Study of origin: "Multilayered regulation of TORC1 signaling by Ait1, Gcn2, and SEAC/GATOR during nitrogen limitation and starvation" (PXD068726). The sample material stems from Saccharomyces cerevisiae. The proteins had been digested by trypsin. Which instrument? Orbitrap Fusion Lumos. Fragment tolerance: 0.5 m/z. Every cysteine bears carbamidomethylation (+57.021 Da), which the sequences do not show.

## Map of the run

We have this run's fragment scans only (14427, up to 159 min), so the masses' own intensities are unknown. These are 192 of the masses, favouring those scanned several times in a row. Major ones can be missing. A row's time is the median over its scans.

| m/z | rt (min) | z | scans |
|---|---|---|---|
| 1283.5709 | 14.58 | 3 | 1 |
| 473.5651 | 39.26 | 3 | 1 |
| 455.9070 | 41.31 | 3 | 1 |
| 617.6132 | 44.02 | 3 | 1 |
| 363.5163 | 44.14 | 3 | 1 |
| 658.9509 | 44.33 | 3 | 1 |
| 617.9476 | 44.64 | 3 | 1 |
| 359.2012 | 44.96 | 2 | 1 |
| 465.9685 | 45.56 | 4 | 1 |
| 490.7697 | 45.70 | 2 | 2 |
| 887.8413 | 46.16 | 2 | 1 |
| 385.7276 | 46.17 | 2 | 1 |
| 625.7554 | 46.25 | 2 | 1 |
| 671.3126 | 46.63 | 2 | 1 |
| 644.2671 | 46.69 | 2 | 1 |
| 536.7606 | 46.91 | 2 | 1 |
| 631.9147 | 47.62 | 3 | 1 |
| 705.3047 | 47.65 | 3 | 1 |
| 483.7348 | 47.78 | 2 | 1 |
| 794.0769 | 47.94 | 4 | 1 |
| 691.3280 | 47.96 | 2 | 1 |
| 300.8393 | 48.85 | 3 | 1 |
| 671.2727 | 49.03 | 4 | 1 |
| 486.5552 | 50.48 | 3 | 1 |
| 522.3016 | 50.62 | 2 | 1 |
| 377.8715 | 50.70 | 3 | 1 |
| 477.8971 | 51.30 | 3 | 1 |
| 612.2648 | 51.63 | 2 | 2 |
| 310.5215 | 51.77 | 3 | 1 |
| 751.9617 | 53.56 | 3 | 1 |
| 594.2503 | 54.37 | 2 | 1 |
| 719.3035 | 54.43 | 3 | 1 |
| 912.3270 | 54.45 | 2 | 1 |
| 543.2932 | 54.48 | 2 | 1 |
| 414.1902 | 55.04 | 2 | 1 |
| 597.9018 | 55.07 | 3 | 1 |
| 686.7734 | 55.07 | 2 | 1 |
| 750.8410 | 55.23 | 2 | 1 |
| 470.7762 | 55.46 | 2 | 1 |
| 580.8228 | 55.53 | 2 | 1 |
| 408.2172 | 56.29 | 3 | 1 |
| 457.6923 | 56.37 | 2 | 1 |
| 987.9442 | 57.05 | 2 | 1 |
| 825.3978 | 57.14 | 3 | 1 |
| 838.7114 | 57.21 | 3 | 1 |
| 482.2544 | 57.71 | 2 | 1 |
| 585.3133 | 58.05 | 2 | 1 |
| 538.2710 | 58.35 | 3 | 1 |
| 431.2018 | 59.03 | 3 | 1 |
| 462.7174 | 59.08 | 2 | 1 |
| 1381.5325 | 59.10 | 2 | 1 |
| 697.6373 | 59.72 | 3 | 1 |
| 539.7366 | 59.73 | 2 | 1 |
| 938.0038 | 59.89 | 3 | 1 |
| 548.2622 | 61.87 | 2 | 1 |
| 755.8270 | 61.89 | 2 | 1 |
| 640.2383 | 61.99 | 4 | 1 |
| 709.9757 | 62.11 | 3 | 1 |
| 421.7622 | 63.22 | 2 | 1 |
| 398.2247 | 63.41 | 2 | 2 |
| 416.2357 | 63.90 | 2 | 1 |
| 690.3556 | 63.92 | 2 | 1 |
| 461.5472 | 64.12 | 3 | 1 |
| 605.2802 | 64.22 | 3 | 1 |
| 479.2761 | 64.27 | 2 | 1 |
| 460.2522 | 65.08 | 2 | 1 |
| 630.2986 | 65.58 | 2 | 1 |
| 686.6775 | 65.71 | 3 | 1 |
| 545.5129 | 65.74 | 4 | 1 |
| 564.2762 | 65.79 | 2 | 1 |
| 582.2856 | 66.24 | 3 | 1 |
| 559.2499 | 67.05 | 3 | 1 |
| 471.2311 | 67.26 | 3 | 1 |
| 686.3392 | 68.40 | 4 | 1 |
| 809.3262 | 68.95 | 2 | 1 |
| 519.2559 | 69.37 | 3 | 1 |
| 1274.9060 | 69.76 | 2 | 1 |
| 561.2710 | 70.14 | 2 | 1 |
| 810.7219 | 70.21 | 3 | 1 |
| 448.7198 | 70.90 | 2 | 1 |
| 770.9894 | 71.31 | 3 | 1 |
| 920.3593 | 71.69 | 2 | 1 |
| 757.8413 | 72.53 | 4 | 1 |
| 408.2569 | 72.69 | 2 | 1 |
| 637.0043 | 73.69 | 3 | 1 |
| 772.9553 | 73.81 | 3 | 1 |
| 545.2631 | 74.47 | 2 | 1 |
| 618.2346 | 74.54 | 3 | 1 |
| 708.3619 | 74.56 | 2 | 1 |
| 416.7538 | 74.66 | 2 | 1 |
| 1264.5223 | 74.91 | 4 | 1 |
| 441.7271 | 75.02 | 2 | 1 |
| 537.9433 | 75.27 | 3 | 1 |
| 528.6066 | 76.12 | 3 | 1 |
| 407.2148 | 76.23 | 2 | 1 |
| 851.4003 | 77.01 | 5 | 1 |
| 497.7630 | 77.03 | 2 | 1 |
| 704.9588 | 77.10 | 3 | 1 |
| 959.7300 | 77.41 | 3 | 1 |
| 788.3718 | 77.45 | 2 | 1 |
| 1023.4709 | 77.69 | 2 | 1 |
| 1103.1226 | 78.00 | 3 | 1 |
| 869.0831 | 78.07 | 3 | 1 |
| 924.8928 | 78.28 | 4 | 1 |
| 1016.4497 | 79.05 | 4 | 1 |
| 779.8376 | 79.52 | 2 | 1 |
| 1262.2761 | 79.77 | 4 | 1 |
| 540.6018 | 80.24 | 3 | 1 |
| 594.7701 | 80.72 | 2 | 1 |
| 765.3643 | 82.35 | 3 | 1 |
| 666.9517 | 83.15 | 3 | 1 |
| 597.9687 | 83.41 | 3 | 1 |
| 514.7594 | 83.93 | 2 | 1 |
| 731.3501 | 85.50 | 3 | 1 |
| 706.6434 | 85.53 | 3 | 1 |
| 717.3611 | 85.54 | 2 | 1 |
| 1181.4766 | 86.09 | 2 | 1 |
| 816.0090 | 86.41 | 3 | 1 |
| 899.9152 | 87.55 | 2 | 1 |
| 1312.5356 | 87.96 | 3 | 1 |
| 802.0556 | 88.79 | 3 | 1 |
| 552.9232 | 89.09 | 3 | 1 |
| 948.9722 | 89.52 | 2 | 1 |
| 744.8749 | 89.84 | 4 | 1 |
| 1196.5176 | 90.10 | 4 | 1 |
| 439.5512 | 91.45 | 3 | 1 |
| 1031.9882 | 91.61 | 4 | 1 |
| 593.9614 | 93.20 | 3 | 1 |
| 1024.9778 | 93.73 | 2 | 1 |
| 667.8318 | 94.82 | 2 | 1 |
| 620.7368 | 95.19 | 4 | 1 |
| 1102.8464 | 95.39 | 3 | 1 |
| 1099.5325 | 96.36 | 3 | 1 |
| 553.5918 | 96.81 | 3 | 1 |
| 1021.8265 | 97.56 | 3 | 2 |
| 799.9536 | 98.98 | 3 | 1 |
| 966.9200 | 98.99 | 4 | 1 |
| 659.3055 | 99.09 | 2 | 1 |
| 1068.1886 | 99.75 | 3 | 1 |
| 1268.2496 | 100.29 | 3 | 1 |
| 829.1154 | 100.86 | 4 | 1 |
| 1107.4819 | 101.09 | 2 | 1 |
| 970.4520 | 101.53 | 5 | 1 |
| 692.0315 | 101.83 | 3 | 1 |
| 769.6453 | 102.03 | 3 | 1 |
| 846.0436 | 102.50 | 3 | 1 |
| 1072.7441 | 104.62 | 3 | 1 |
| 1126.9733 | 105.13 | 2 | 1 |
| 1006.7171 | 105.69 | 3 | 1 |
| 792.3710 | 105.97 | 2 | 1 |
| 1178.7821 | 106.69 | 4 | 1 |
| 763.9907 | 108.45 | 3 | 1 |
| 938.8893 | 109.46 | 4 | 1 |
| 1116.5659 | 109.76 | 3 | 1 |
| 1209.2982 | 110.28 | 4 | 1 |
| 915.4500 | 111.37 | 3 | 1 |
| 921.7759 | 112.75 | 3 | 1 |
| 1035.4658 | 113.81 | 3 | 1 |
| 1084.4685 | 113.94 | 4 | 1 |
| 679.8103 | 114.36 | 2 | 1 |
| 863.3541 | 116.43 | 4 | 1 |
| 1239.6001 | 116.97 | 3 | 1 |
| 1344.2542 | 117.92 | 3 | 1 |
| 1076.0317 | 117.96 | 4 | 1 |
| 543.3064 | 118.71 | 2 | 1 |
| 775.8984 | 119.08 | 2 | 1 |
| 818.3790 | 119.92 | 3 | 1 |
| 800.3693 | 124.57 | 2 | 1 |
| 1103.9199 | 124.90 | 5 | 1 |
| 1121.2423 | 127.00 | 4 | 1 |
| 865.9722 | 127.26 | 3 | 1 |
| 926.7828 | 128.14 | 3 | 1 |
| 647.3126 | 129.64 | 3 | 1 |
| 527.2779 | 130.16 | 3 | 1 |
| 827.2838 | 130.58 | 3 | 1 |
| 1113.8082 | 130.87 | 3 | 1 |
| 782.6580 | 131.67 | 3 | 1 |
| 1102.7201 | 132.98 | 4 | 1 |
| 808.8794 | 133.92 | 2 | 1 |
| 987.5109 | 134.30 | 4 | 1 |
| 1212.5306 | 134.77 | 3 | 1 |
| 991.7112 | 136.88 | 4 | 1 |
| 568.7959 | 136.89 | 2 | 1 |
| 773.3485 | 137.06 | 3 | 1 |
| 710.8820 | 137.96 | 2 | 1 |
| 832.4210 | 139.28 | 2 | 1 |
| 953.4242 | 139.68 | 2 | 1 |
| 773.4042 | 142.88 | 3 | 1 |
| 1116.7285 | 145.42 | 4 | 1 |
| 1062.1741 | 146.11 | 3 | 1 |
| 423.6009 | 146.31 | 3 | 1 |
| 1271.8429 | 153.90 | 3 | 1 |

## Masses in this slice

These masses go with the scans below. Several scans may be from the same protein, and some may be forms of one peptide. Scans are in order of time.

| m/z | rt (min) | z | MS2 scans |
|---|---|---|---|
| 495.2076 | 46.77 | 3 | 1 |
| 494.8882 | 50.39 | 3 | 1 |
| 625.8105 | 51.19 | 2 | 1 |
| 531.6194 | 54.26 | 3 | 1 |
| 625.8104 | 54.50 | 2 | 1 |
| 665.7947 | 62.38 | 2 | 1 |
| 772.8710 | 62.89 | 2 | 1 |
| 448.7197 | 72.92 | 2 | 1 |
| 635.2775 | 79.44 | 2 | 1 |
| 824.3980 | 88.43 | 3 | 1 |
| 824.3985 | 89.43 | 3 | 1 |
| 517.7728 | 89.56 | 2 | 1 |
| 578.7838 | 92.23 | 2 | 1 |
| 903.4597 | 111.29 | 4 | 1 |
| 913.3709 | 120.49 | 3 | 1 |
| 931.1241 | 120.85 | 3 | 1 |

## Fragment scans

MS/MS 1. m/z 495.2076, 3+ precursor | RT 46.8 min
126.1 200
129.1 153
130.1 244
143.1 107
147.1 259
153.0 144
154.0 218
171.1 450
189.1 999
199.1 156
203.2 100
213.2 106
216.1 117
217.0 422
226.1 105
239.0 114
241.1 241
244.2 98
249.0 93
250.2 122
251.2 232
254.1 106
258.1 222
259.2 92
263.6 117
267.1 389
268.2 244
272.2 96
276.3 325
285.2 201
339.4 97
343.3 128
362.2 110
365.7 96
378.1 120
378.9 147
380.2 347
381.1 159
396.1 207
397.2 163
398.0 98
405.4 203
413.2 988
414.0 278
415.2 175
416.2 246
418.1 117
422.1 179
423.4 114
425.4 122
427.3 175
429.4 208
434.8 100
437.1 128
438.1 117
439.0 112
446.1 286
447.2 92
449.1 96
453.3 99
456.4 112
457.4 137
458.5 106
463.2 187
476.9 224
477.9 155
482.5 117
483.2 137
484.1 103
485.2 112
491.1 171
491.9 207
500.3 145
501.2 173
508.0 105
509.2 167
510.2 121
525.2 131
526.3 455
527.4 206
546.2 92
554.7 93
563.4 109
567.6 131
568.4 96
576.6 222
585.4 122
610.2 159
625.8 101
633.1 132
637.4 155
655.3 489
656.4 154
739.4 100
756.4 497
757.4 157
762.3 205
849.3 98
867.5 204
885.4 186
Shortlist:
1. SES[+79.9663]TNETEIHEK | moderate
2. SEST[+79.9663]NETEIHEK | very low
From: Magnesium transporter ALR1 (ALR1, Q08269)
Fragment matches, taking the likeliest candidate: 189.1 a2; 413.2 y3; 756.4 y6; 655.3 y5; 526.3 y4; 217.0 b2; 276.3 y2; 414.0 y3 13C; 147.1 y1; 258.1 y2-18; 527.4 y4 13C; 885.4 y7; 501.2 b5-98; 757.4 y6 13C; 199.1 b2-18; 656.4 y5 13C; 129.1 y1-18; 378.9 y6^2+; 500.3 y8^2+

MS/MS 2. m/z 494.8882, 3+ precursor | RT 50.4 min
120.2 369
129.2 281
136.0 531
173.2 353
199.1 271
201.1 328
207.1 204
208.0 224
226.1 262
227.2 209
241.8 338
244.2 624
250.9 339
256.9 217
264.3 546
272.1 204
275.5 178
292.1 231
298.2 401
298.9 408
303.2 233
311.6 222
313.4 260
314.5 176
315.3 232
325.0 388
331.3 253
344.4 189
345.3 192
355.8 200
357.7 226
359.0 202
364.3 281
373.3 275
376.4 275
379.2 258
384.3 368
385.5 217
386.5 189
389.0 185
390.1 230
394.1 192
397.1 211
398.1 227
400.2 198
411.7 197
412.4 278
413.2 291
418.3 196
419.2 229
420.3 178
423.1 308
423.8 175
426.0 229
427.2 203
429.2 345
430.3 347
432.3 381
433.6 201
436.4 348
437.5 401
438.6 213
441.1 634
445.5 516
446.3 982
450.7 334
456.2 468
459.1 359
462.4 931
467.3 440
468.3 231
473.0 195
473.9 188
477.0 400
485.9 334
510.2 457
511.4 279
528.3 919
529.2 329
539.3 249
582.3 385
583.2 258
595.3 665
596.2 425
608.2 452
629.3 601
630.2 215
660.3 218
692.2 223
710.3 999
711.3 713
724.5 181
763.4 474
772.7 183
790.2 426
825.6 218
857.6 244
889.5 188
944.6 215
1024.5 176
Shortlist:
1. RSS[+79.9663]AGSFDYERK | moderate
2. RSSAGS[+79.9663]FDYERK | very low
3. RS[+79.9663]SAGSFDYERK | very low
From: Protein HPH1 (FRT1, Q99332)
Fragment matches, taking the likeliest candidate: 710.3 y5; 462.4 prec-98^3+; 595.3 y4; 244.2 b2; 136.0 imm Y; 432.3 y3; 120.2 imm F; 429.2 y6^2+; 241.8 b4^2+; 226.1 b2-18; 539.3 b5; 857.6 y6; 303.2 y2; 944.6 y7; 355.8 y5^2+; 473.0 y7^2+; 394.1 b3-17

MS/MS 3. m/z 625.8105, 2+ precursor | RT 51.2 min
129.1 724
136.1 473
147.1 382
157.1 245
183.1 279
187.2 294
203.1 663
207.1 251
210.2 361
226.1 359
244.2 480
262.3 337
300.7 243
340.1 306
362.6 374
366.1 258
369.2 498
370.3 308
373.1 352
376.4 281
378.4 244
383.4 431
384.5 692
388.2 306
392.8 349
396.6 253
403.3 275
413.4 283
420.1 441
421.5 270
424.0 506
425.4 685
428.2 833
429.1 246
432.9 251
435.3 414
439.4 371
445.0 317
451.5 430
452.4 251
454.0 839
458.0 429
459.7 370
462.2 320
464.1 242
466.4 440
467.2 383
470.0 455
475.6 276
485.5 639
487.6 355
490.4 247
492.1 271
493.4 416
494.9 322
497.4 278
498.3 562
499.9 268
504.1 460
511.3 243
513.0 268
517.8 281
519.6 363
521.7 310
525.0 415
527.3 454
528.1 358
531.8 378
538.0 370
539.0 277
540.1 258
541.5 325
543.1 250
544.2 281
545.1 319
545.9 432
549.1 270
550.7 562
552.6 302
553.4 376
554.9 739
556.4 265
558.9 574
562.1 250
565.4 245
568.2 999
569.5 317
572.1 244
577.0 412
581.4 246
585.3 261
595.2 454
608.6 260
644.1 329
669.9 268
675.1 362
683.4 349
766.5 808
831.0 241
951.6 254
Shortlist:
1. SDTT[+79.9663]PIKPSPK | moderate
2. SDT[+79.9663]TPIKPSPK | very low
From: Protein DSF2 (DSF2, P38213)
Fragment matches, taking the likeliest candidate: 428.2 y4; 766.5 y7; 203.1 b2; 244.2 y2; 525.0 y9^2+; 577.0 prec-98^2+; 147.1 y1; 226.1 y2-18; 556.4 y5; 429.1 y4 13C

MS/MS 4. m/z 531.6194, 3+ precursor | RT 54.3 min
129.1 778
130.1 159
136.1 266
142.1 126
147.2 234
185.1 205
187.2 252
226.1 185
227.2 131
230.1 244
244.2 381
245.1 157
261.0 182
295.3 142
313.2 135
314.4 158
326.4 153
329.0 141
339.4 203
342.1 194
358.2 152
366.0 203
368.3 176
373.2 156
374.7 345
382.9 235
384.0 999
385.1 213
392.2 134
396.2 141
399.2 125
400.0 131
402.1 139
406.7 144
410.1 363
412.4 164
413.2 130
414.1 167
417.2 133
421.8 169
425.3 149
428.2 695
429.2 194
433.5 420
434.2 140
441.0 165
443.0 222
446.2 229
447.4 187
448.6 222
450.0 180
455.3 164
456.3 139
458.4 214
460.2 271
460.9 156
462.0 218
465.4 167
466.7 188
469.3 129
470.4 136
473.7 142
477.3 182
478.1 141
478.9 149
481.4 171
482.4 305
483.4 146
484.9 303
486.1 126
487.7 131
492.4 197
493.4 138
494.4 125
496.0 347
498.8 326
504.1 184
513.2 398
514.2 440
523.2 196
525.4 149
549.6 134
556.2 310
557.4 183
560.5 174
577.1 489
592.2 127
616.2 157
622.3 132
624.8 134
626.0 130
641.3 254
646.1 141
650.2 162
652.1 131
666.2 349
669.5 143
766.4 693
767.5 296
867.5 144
Shortlist:
1. LTKS[+79.9663]DTTPIKPSPK | low
2. LT[+79.9663]KSDTTPIKPSPK | very low
3. LTKSDTT[+79.9663]PIKPSPK | very low
From: Protein DSF2 (DSF2, P38213)
Fragment matches, taking the likeliest candidate: 384.0 y7^2+; 129.1 y1-18; 428.2 y4; 766.4 y7; 577.1 y11-98^2+; 244.2 y2; 498.8 prec-98^3+; 556.2 y5; 484.9 y9^2+; 767.5 y7 13C; 187.2 a2; 147.2 y1; 429.2 y4 13C; 867.5 y8; 669.5 y6; 434.2 y8^2+; 470.4 b9-98^2+; 313.2 b5^2+ or y3-18

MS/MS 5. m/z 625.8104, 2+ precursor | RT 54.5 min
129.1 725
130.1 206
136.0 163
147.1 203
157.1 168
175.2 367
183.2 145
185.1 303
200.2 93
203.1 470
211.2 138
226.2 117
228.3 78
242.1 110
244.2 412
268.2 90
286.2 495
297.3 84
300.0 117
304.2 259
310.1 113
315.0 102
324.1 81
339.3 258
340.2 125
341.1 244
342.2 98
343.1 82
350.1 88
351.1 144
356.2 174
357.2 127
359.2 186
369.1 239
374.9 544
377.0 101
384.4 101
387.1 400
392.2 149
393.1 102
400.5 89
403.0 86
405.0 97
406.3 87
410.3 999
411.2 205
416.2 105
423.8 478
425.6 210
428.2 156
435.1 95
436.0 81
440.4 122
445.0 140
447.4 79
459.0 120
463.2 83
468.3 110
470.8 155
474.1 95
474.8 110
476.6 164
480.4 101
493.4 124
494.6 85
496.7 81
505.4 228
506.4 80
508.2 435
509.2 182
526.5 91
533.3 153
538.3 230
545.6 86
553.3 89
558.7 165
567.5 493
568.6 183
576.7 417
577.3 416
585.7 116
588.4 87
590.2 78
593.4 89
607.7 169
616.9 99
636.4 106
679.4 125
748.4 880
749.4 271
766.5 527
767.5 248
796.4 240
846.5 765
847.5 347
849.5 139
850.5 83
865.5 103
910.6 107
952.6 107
Shortlist:
1. SDTTPIKPS[+79.9663]PK | very high
From: Protein DSF2 (DSF2, P38213)
Fragment matches: 410.3 y4-98; 748.4 y7-98; 846.5 y7; 129.1 y1-18; 374.9 y7-98^2+; 286.2 b3-18; 423.8 y7^2+; 203.1 b2; 508.2 y4; 576.7 prec-98^2+; 244.2 y2; 387.1 b4-18; 175.2 a2; 847.5 y7 13C; 185.1 b2-18; 749.4 y6; 304.2 b3; 538.3 y5-98; 411.2 y3; 147.1 y1; 509.2 y4 13C; 849.5 y8-98; 226.2 y2-18; 636.4 y5; 616.9 prec-18^2+; 850.5 y8-98 13C

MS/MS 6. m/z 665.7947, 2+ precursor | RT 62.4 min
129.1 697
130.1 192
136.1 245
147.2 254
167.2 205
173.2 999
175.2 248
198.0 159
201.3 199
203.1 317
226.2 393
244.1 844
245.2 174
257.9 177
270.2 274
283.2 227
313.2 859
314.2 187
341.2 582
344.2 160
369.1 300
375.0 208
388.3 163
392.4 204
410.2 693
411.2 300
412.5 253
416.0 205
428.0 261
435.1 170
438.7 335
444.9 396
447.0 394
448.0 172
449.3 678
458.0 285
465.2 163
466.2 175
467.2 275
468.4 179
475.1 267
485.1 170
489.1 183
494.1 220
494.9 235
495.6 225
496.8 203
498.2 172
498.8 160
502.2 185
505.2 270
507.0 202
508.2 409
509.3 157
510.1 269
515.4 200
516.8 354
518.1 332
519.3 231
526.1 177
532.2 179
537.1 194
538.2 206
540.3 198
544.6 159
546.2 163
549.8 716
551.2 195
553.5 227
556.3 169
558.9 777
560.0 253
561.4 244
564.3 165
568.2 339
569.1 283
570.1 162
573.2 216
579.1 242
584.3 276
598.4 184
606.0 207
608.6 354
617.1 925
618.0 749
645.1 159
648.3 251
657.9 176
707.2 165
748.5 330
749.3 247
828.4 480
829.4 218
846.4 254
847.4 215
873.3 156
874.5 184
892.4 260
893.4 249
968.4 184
Relative to scan 5, the neutral mass is about 79.97 Da heavier. Recurring here: scan 5's b2, y1, y2, y4 and y7.
Shortlist:
1. SDTT[+79.9663]PIKPS[+79.9663]PK | high
2. SDT[+79.9663]TPIKPS[+79.9663]PK | very low
From: Protein DSF2 (DSF2, P38213)
Fragment matches, taking the likeliest candidate: 617.1 prec-98^2+; 313.2 y3-98; 244.1 y2; 129.1 y1-18; 410.2 y4-98; 508.2 y4; 226.2 y2-18; 748.5 y7-98; 203.1 b2; 467.2 b4-18; 147.2 y1; 846.4 y7; 175.2 a2; 538.2 y5-98; 485.1 b4; 564.3 b5-18; 509.3 y4 13C

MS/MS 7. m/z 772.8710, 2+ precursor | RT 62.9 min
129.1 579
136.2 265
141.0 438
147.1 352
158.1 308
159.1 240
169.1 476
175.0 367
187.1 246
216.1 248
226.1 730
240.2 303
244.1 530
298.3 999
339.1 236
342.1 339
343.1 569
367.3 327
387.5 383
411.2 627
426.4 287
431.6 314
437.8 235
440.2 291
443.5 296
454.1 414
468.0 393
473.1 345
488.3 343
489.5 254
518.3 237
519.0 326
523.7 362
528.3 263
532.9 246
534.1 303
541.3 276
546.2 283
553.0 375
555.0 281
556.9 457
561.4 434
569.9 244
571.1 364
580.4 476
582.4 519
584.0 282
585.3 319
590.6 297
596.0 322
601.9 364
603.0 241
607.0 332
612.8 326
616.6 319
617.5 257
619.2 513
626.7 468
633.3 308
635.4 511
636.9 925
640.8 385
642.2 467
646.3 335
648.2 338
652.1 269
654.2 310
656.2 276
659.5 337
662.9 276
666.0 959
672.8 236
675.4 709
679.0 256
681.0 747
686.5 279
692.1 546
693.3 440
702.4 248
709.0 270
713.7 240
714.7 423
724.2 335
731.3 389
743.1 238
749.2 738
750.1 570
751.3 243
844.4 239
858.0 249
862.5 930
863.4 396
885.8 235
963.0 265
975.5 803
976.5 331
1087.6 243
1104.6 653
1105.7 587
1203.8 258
Shortlist:
1. SSS[+79.9663]VEIINGSESKK | high
2. S[+79.9663]SSVEIINGSESKK | very low
From: Nuclear protein STH1/NPS1 (STH1, P32597)
Fragment matches, taking the likeliest candidate: 862.5 y8; 975.5 y9; 749.2 y7; 1104.6 y10; 129.1 y1-18; 343.1 b4-98; 244.1 b3-98; 635.4 y6; 863.4 y8 13C; 553.0 y10^2+; 175.0 b2; 147.1 y1 or a2; 488.3 y9^2+; 342.1 b3; 724.2 prec-98^2+; 976.5 y9 13C; 585.3 b6-98; 1203.8 y11; 844.4 y8-18

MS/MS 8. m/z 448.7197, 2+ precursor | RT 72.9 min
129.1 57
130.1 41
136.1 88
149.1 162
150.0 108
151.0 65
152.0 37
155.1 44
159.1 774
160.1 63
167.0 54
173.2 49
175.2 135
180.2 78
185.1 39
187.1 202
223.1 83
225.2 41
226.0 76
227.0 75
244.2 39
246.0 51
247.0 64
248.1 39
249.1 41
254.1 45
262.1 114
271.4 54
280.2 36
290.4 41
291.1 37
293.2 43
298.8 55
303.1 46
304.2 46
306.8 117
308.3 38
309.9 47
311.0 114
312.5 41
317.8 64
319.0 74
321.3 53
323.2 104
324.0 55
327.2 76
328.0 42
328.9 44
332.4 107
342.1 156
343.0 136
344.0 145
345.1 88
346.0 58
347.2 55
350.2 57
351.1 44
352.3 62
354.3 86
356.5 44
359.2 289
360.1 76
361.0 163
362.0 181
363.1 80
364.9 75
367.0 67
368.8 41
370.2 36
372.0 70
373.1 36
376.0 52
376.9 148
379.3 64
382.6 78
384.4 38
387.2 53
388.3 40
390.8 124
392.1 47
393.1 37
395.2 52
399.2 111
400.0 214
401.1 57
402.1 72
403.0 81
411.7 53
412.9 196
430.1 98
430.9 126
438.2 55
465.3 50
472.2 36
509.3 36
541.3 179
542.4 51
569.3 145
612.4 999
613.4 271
Shortlist:
1. SVAS[+79.9663]LPSR | high
From: Magnesium transporter ALR1 (ALR1, Q08269)
Fragment matches: 612.4 y6-98; 159.1 a2; 359.2 y3; 613.4 y6-98 13C; 400.0 prec-98^2+; 187.1 b2; 541.3 y5-98; 175.2 y1; 262.1 y2; 360.1 y3 13C; 327.2 b4-98; 542.4 y5-98 13C

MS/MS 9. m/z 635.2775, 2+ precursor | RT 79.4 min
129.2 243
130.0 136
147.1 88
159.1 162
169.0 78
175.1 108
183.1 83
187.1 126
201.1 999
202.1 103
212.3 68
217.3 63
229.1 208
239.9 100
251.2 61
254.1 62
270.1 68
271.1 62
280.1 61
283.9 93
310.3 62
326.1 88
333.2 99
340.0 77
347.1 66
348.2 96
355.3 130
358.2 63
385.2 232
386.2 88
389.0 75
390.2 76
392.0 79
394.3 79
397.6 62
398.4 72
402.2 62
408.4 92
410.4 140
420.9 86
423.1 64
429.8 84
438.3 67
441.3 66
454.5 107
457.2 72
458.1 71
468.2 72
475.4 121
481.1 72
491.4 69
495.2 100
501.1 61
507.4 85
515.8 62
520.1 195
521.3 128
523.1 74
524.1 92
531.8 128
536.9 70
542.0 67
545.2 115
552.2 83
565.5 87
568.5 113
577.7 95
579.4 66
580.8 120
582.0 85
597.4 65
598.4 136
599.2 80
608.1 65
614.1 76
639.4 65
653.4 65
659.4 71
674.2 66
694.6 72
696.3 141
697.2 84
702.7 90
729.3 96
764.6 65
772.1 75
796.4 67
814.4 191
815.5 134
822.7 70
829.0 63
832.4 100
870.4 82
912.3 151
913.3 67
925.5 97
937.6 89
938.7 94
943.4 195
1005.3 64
Shortlist:
1. DLESEGSS[+79.9663]PIR | high
From: Protein DSF2 (DSF2, P38213)
Fragment matches: 201.1 a2; 385.2 y3; 229.1 b2; 943.4 y9-98; 814.4 y8-98; 912.3 y8; 696.3 y6; 598.4 y6-98; 521.3 y9^2+; 175.1 y1; 577.7 y10^2+; 697.2 y6 13C; 552.2 y4; 913.3 y8 13C; 639.4 y5; 358.2 b3

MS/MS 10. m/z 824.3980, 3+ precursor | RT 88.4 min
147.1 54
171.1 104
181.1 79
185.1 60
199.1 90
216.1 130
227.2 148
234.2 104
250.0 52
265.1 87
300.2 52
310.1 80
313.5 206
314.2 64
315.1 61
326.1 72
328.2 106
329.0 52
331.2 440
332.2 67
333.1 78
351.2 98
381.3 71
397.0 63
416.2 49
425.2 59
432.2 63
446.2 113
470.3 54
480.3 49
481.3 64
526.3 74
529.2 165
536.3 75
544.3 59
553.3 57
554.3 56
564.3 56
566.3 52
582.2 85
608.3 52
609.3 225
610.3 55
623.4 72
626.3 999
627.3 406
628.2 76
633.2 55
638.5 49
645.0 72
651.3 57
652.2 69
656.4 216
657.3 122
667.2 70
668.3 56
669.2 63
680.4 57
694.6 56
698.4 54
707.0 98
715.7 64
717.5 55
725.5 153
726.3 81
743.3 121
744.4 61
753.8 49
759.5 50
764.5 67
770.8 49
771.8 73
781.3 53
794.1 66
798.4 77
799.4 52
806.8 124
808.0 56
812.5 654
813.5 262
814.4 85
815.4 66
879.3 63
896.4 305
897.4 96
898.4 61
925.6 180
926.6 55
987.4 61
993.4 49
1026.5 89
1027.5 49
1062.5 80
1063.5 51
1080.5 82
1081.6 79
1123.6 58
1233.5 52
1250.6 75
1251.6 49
Shortlist:
1. TNVTHNNDPSTS[+79.9663]PTISVPPGVTR | low
2. TNVTHNNDPST[+79.9663]SPTISVPPGVTR | very low
3. TNVTHNNDPS[+79.9663]TSPTISVPPGVTR | very low
From: SWI5-dependent HO expression protein 3 (SHE3, P38272)
Fragment matches, taking the likeliest candidate: 626.3 y6; 812.5 y8; 627.3 y6 13C; 896.4 b8; 813.5 y8 13C; 609.3 y6-17; 925.6 y9; 529.2 y5; 725.5 y7; 216.1 b2; 897.4 b8 13C; 199.1 b2-17; 1026.5 y10; 265.1 y5^2+; 582.2 b11-18^2+; 1080.5 b10; 726.3 y7 13C; 1062.5 b10-18; 1250.6 b12-98; 432.2 y4; 1123.6 y11; 553.3 b5; 610.3 y6-17 13C; 926.6 y9 13C; 993.4 b9; 1027.5 y10 13C; 1251.6 b12-98 13C; 416.2 b4

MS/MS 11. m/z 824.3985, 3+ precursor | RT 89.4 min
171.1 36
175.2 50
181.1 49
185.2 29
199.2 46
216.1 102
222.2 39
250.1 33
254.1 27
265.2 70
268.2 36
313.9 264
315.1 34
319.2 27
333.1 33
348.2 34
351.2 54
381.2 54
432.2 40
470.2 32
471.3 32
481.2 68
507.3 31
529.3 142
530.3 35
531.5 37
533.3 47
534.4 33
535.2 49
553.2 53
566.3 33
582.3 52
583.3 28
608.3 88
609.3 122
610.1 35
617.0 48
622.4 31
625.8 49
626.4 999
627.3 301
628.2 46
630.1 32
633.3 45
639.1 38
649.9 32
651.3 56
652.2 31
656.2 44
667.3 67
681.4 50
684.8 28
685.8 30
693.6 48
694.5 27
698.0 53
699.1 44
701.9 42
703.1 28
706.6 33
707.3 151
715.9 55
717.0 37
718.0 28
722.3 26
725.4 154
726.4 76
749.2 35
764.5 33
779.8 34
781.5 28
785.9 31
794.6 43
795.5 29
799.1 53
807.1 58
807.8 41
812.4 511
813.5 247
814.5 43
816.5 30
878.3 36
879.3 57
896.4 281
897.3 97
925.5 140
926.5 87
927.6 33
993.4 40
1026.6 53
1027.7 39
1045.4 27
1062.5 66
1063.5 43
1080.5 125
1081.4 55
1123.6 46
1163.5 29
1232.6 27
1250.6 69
Shortlist:
1. TNVTHNNDPSTS[+79.9663]PTISVPPGVTR | low
2. TNVTHNNDPS[+79.9663]TSPTISVPPGVTR | very low
3. TNVTHNNDPST[+79.9663]SPTISVPPGVTR | very low
From: SWI5-dependent HO expression protein 3 (SHE3, P38272)
Fragment matches, taking the likeliest candidate: 626.4 y6; 812.4 y8; 627.3 y6 13C; 896.4 b8; 313.9 y6^2+; 813.5 y8 13C; 725.4 y7; 529.3 y5; 925.5 y9; 1080.5 b10; 609.3 y6-17; 216.1 b2; 897.3 b8 13C; 608.3 y6-18; 926.5 y9 13C; 726.4 y7 13C; 1250.6 b12-98; 667.3 b6; 1062.5 b10-18; 1081.4 b10 13C; 1026.6 y10; 175.2 y1; 625.8 b12-98^2+; 535.2 b5-18; 1123.6 y11; 993.4 b9; 432.2 y4; 1027.7 y10 13C; 610.1 y6-17 13C; 530.3 y5 13C

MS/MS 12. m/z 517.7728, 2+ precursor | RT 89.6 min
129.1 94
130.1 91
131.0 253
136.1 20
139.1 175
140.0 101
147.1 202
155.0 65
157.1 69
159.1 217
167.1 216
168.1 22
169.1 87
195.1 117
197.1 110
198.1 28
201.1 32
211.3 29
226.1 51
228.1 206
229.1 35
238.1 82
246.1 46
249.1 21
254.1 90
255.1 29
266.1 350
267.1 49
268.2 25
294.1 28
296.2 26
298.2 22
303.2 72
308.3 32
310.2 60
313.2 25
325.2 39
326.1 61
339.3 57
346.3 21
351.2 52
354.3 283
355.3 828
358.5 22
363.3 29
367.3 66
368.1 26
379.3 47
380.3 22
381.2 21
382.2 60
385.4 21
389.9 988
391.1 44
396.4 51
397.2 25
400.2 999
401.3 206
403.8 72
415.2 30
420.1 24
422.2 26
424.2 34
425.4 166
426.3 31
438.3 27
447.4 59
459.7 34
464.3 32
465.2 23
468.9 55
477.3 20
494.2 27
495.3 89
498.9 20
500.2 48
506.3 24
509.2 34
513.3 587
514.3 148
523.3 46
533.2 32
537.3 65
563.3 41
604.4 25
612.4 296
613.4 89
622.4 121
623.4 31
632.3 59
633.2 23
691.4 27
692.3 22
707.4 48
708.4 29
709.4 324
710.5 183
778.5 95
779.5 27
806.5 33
Shortlist:
1. SAS[+79.9663]PVLPGVK | very high
From: SWI5-dependent HO expression protein 3 (SHE3, P38272)
Fragment matches: 400.2 y4; 389.9 y8-98^2+; 355.3 y7^2+; 513.3 y5; 709.4 y7; 612.4 y6; 131.0 a2; 159.1 b2; 228.1 b3-98; 401.3 y4 13C; 147.1 y1; 710.5 y7 13C; 425.4 y9-98^2+; 514.3 y5 13C; 778.5 y8-98; 129.1 y1-18; 495.3 y5-18; 613.4 y6 13C; 303.2 y3; 537.3 b6-98; 326.1 b3; 382.2 y4-18; 246.1 y2; 325.2 b4-98; 424.2 b5-98; 779.5 y8-98 13C; 691.4 b8-98

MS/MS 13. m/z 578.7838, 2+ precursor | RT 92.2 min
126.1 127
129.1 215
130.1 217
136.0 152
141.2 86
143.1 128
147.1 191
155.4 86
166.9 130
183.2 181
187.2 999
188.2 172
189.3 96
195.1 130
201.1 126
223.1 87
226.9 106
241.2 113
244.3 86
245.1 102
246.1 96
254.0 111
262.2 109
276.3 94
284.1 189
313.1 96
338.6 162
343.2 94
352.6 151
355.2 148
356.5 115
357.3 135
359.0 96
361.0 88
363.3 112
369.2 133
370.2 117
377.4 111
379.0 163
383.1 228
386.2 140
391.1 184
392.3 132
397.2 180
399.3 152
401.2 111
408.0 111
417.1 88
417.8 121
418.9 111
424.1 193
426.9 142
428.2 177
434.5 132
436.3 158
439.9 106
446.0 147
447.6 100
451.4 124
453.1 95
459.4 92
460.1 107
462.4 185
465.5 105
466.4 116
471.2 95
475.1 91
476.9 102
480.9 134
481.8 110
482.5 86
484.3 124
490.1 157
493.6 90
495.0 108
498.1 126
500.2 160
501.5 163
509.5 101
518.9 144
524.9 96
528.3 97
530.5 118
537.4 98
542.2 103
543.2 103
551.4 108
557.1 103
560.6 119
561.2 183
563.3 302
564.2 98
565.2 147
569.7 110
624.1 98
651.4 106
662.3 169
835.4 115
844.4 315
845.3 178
Shortlist:
1. TIS[+79.9663]IVTAEDK | high
2. T[+79.9663]ISIVTAEDK | very low
From: Nuclear protein STH1/NPS1 (STH1, P32597)
Fragment matches, taking the likeliest candidate: 187.2 a2; 844.4 y8-98; 563.3 y5; 147.1 y1; 284.1 b3-98; 462.4 y4; 391.1 y3; 397.2 b4-98; 845.3 y8-98 13C; 662.3 y6; 262.2 y2; 564.2 y5 13C

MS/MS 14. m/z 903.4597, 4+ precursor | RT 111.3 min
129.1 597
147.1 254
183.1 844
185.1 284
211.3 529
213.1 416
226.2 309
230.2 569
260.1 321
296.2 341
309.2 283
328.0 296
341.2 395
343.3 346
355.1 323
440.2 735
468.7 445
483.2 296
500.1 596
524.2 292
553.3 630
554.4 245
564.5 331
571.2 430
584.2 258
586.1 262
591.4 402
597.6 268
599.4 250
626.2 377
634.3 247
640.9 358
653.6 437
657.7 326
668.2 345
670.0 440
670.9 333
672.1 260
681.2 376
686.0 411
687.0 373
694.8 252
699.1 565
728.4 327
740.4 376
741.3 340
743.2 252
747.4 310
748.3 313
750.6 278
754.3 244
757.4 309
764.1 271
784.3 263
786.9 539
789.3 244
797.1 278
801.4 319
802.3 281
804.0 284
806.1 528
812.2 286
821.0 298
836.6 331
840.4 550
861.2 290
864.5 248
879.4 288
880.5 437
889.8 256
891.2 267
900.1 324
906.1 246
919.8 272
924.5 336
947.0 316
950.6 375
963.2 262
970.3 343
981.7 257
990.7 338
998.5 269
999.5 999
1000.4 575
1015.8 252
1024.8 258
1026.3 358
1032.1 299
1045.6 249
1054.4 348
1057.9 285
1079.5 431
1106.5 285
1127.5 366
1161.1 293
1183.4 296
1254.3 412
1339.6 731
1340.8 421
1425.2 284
Shortlist:
1. PITQIIS[+79.9663]ASDSEAGPKPSISLVPDKPSEPETSPR | moderate
2. PITQIISAS[+79.9663]DSEAGPKPSISLVPDKPSEPETSPR | very low
3. PITQIISASDS[+79.9663]EAGPKPSISLVPDKPSEPETSPR | very low
From: Sterol 3-beta-glucosyltransferase (ATG26, Q06321)
Fragment matches, taking the likeliest candidate: 999.5 y9; 183.1 a2; 440.2 b4; 1339.6 y12; 553.3 b5; 1000.4 y9 13C; 740.4 y21^3+; 1127.5 y10; 879.4 prec-98^4+; 1106.5 b10; 1057.9 y30^3+; 919.8 y17^2+; 764.1 y22^3+; 981.7 b20-98^2+; 554.4 b5 13C; 789.3 b16-98^2+

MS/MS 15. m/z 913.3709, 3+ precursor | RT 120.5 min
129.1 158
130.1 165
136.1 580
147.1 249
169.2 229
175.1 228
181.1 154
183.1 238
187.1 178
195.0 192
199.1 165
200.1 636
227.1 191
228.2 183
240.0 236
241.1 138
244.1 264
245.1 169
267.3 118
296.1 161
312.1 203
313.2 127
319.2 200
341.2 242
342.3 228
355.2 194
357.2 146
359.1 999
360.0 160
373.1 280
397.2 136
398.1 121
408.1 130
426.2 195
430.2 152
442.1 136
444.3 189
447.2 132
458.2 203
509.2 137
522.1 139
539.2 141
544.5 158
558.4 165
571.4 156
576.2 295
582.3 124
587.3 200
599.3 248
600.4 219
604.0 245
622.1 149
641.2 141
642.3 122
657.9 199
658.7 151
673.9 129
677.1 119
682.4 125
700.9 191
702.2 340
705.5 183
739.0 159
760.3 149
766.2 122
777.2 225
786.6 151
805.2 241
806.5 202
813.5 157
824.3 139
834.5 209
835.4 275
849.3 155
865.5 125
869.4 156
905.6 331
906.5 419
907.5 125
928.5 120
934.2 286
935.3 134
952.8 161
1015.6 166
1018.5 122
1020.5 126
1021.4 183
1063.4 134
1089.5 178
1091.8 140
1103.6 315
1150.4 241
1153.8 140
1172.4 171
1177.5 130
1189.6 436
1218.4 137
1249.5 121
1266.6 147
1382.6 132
Shortlist:
1. EREENFEENS[+79.9663]EDEDGFDLDALR | very high
From: Protein SDA1 (SDA1, P53313)
Fragment matches: 359.1 y3; 906.5 y8; 702.2 y6; 934.2 b7; 805.2 b6; 1150.4 y10; 175.1 y1; 587.3 y5; 1021.4 y9; 360.0 y3 13C; 849.3 y7; 641.2 b5-17; 935.3 b7 13C; 1063.4 b8; 907.5 y8 13C

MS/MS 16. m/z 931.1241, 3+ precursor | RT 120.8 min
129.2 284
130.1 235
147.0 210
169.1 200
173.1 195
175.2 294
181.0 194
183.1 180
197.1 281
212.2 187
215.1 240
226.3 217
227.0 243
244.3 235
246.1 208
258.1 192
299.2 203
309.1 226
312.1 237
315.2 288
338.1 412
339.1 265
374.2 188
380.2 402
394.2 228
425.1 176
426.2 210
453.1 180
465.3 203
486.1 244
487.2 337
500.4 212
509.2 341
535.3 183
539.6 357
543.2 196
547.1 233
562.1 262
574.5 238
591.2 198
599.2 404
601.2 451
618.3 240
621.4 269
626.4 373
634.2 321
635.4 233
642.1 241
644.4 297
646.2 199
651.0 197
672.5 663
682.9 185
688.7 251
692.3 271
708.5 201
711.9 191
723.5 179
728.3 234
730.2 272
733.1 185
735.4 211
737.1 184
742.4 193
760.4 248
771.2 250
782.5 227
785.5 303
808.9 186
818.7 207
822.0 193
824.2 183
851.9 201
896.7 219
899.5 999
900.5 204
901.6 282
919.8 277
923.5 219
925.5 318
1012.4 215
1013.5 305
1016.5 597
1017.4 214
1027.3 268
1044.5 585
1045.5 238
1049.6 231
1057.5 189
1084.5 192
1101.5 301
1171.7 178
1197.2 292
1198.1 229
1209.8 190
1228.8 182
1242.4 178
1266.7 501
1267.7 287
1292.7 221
Shortlist:
1. RCQDEANGIGPALTS[+79.9663]QINIANLQAR with an M+1 precursor | moderate
2. RCQDEANGIGPALT[+79.9663]SQINIANLQAR with an M+1 precursor | very low
From: Magnesium transporter ALR1 (ALR1, Q08269)
Fragment matches, taking the likeliest candidate: 899.5 y8; 672.5 y6; 1016.5 y19^2+; 1044.5 b9; 601.2 y5; 626.4 b12-18^2+; 487.2 y4; 785.5 y7; 1101.5 b10; 175.2 y1; 129.2 a1; 760.4 b6; 1045.5 b9 13C; 1012.4 y9; 246.1 y2; 900.5 y8 13C; 299.2 b2-18; 543.2 b4-17; 742.4 b14^2+ or b6-18; 1084.5 b10-17; 374.2 y3

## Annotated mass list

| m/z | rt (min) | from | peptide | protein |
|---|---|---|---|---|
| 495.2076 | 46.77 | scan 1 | SES[+79.9663]TNETEIHEK (site uncertain) | ALR1 |
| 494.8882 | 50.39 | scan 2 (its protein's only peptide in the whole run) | RSS[+79.9663]AGSFDYERK (site uncertain) | FRT1 (rests on one peptide) |
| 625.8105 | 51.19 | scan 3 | SDTT[+79.9663]PIKPSPK (site uncertain) | DSF2 |
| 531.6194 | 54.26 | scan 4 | LTKS[+79.9663]DTTPIKPSPK (site uncertain) | DSF2 |
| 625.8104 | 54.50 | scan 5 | SDTTPIKPS[+79.9663]PK | DSF2 |
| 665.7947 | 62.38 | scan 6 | SDTT[+79.9663]PIKPS[+79.9663]PK (site uncertain) | DSF2 |
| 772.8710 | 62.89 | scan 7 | SSS[+79.9663]VEIINGSESKK (site uncertain) | STH1 |
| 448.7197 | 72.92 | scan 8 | SVAS[+79.9663]LPSR | ALR1 |
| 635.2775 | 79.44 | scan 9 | DLESEGSS[+79.9663]PIR | DSF2 |
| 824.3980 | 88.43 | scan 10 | TNVTHNNDPSTS[+79.9663]PTISVPPGVTR (site uncertain) | SHE3 |
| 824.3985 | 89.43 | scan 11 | TNVTHNNDPSTS[+79.9663]PTISVPPGVTR (site uncertain) | SHE3 |
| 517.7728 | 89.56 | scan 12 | SAS[+79.9663]PVLPGVK | SHE3 |
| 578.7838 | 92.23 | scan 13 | TIS[+79.9663]IVTAEDK (site uncertain) | STH1 |
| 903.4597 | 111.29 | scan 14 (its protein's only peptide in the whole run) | PITQIIS[+79.9663]ASDSEAGPKPSISLVPDKPSEPETSPR (site uncertain) | ATG26 (rests on one peptide) |
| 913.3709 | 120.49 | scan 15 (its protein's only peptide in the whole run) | EREENFEENS[+79.9663]EDEDGFDLDALR | SDA1 (rests on one peptide) |
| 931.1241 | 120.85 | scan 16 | RCQDEANGIGPALTS[+79.9663]QINIANLQAR with an M+1 precursor (site uncertain) | ALR1 |

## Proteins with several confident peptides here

- Scans 1, 8 and 16: 3 peptides of Magnesium transporter ALR1 (ALR1, Q08269). These scans cover residues 355-366, 635-659 and 847-854 of its 859 residues.
- Scans 3, 4, 5, 6 and 9: 3 peptides of Protein DSF2 (DSF2, P38213). These scans cover residues 320-333 and 388-398 of its 736 residues.
- Scans 7 and 13: 2 peptides of Nuclear protein STH1/NPS1 (STH1, P32597). These scans cover residues 1154-1163 and 1186-1199 of its 1359 residues.
- Scans 10, 11 and 12: 2 peptides of SWI5-dependent HO expression protein 3 (SHE3, P38272). These scans cover residues 359-368 and 383-405 of its 425 residues.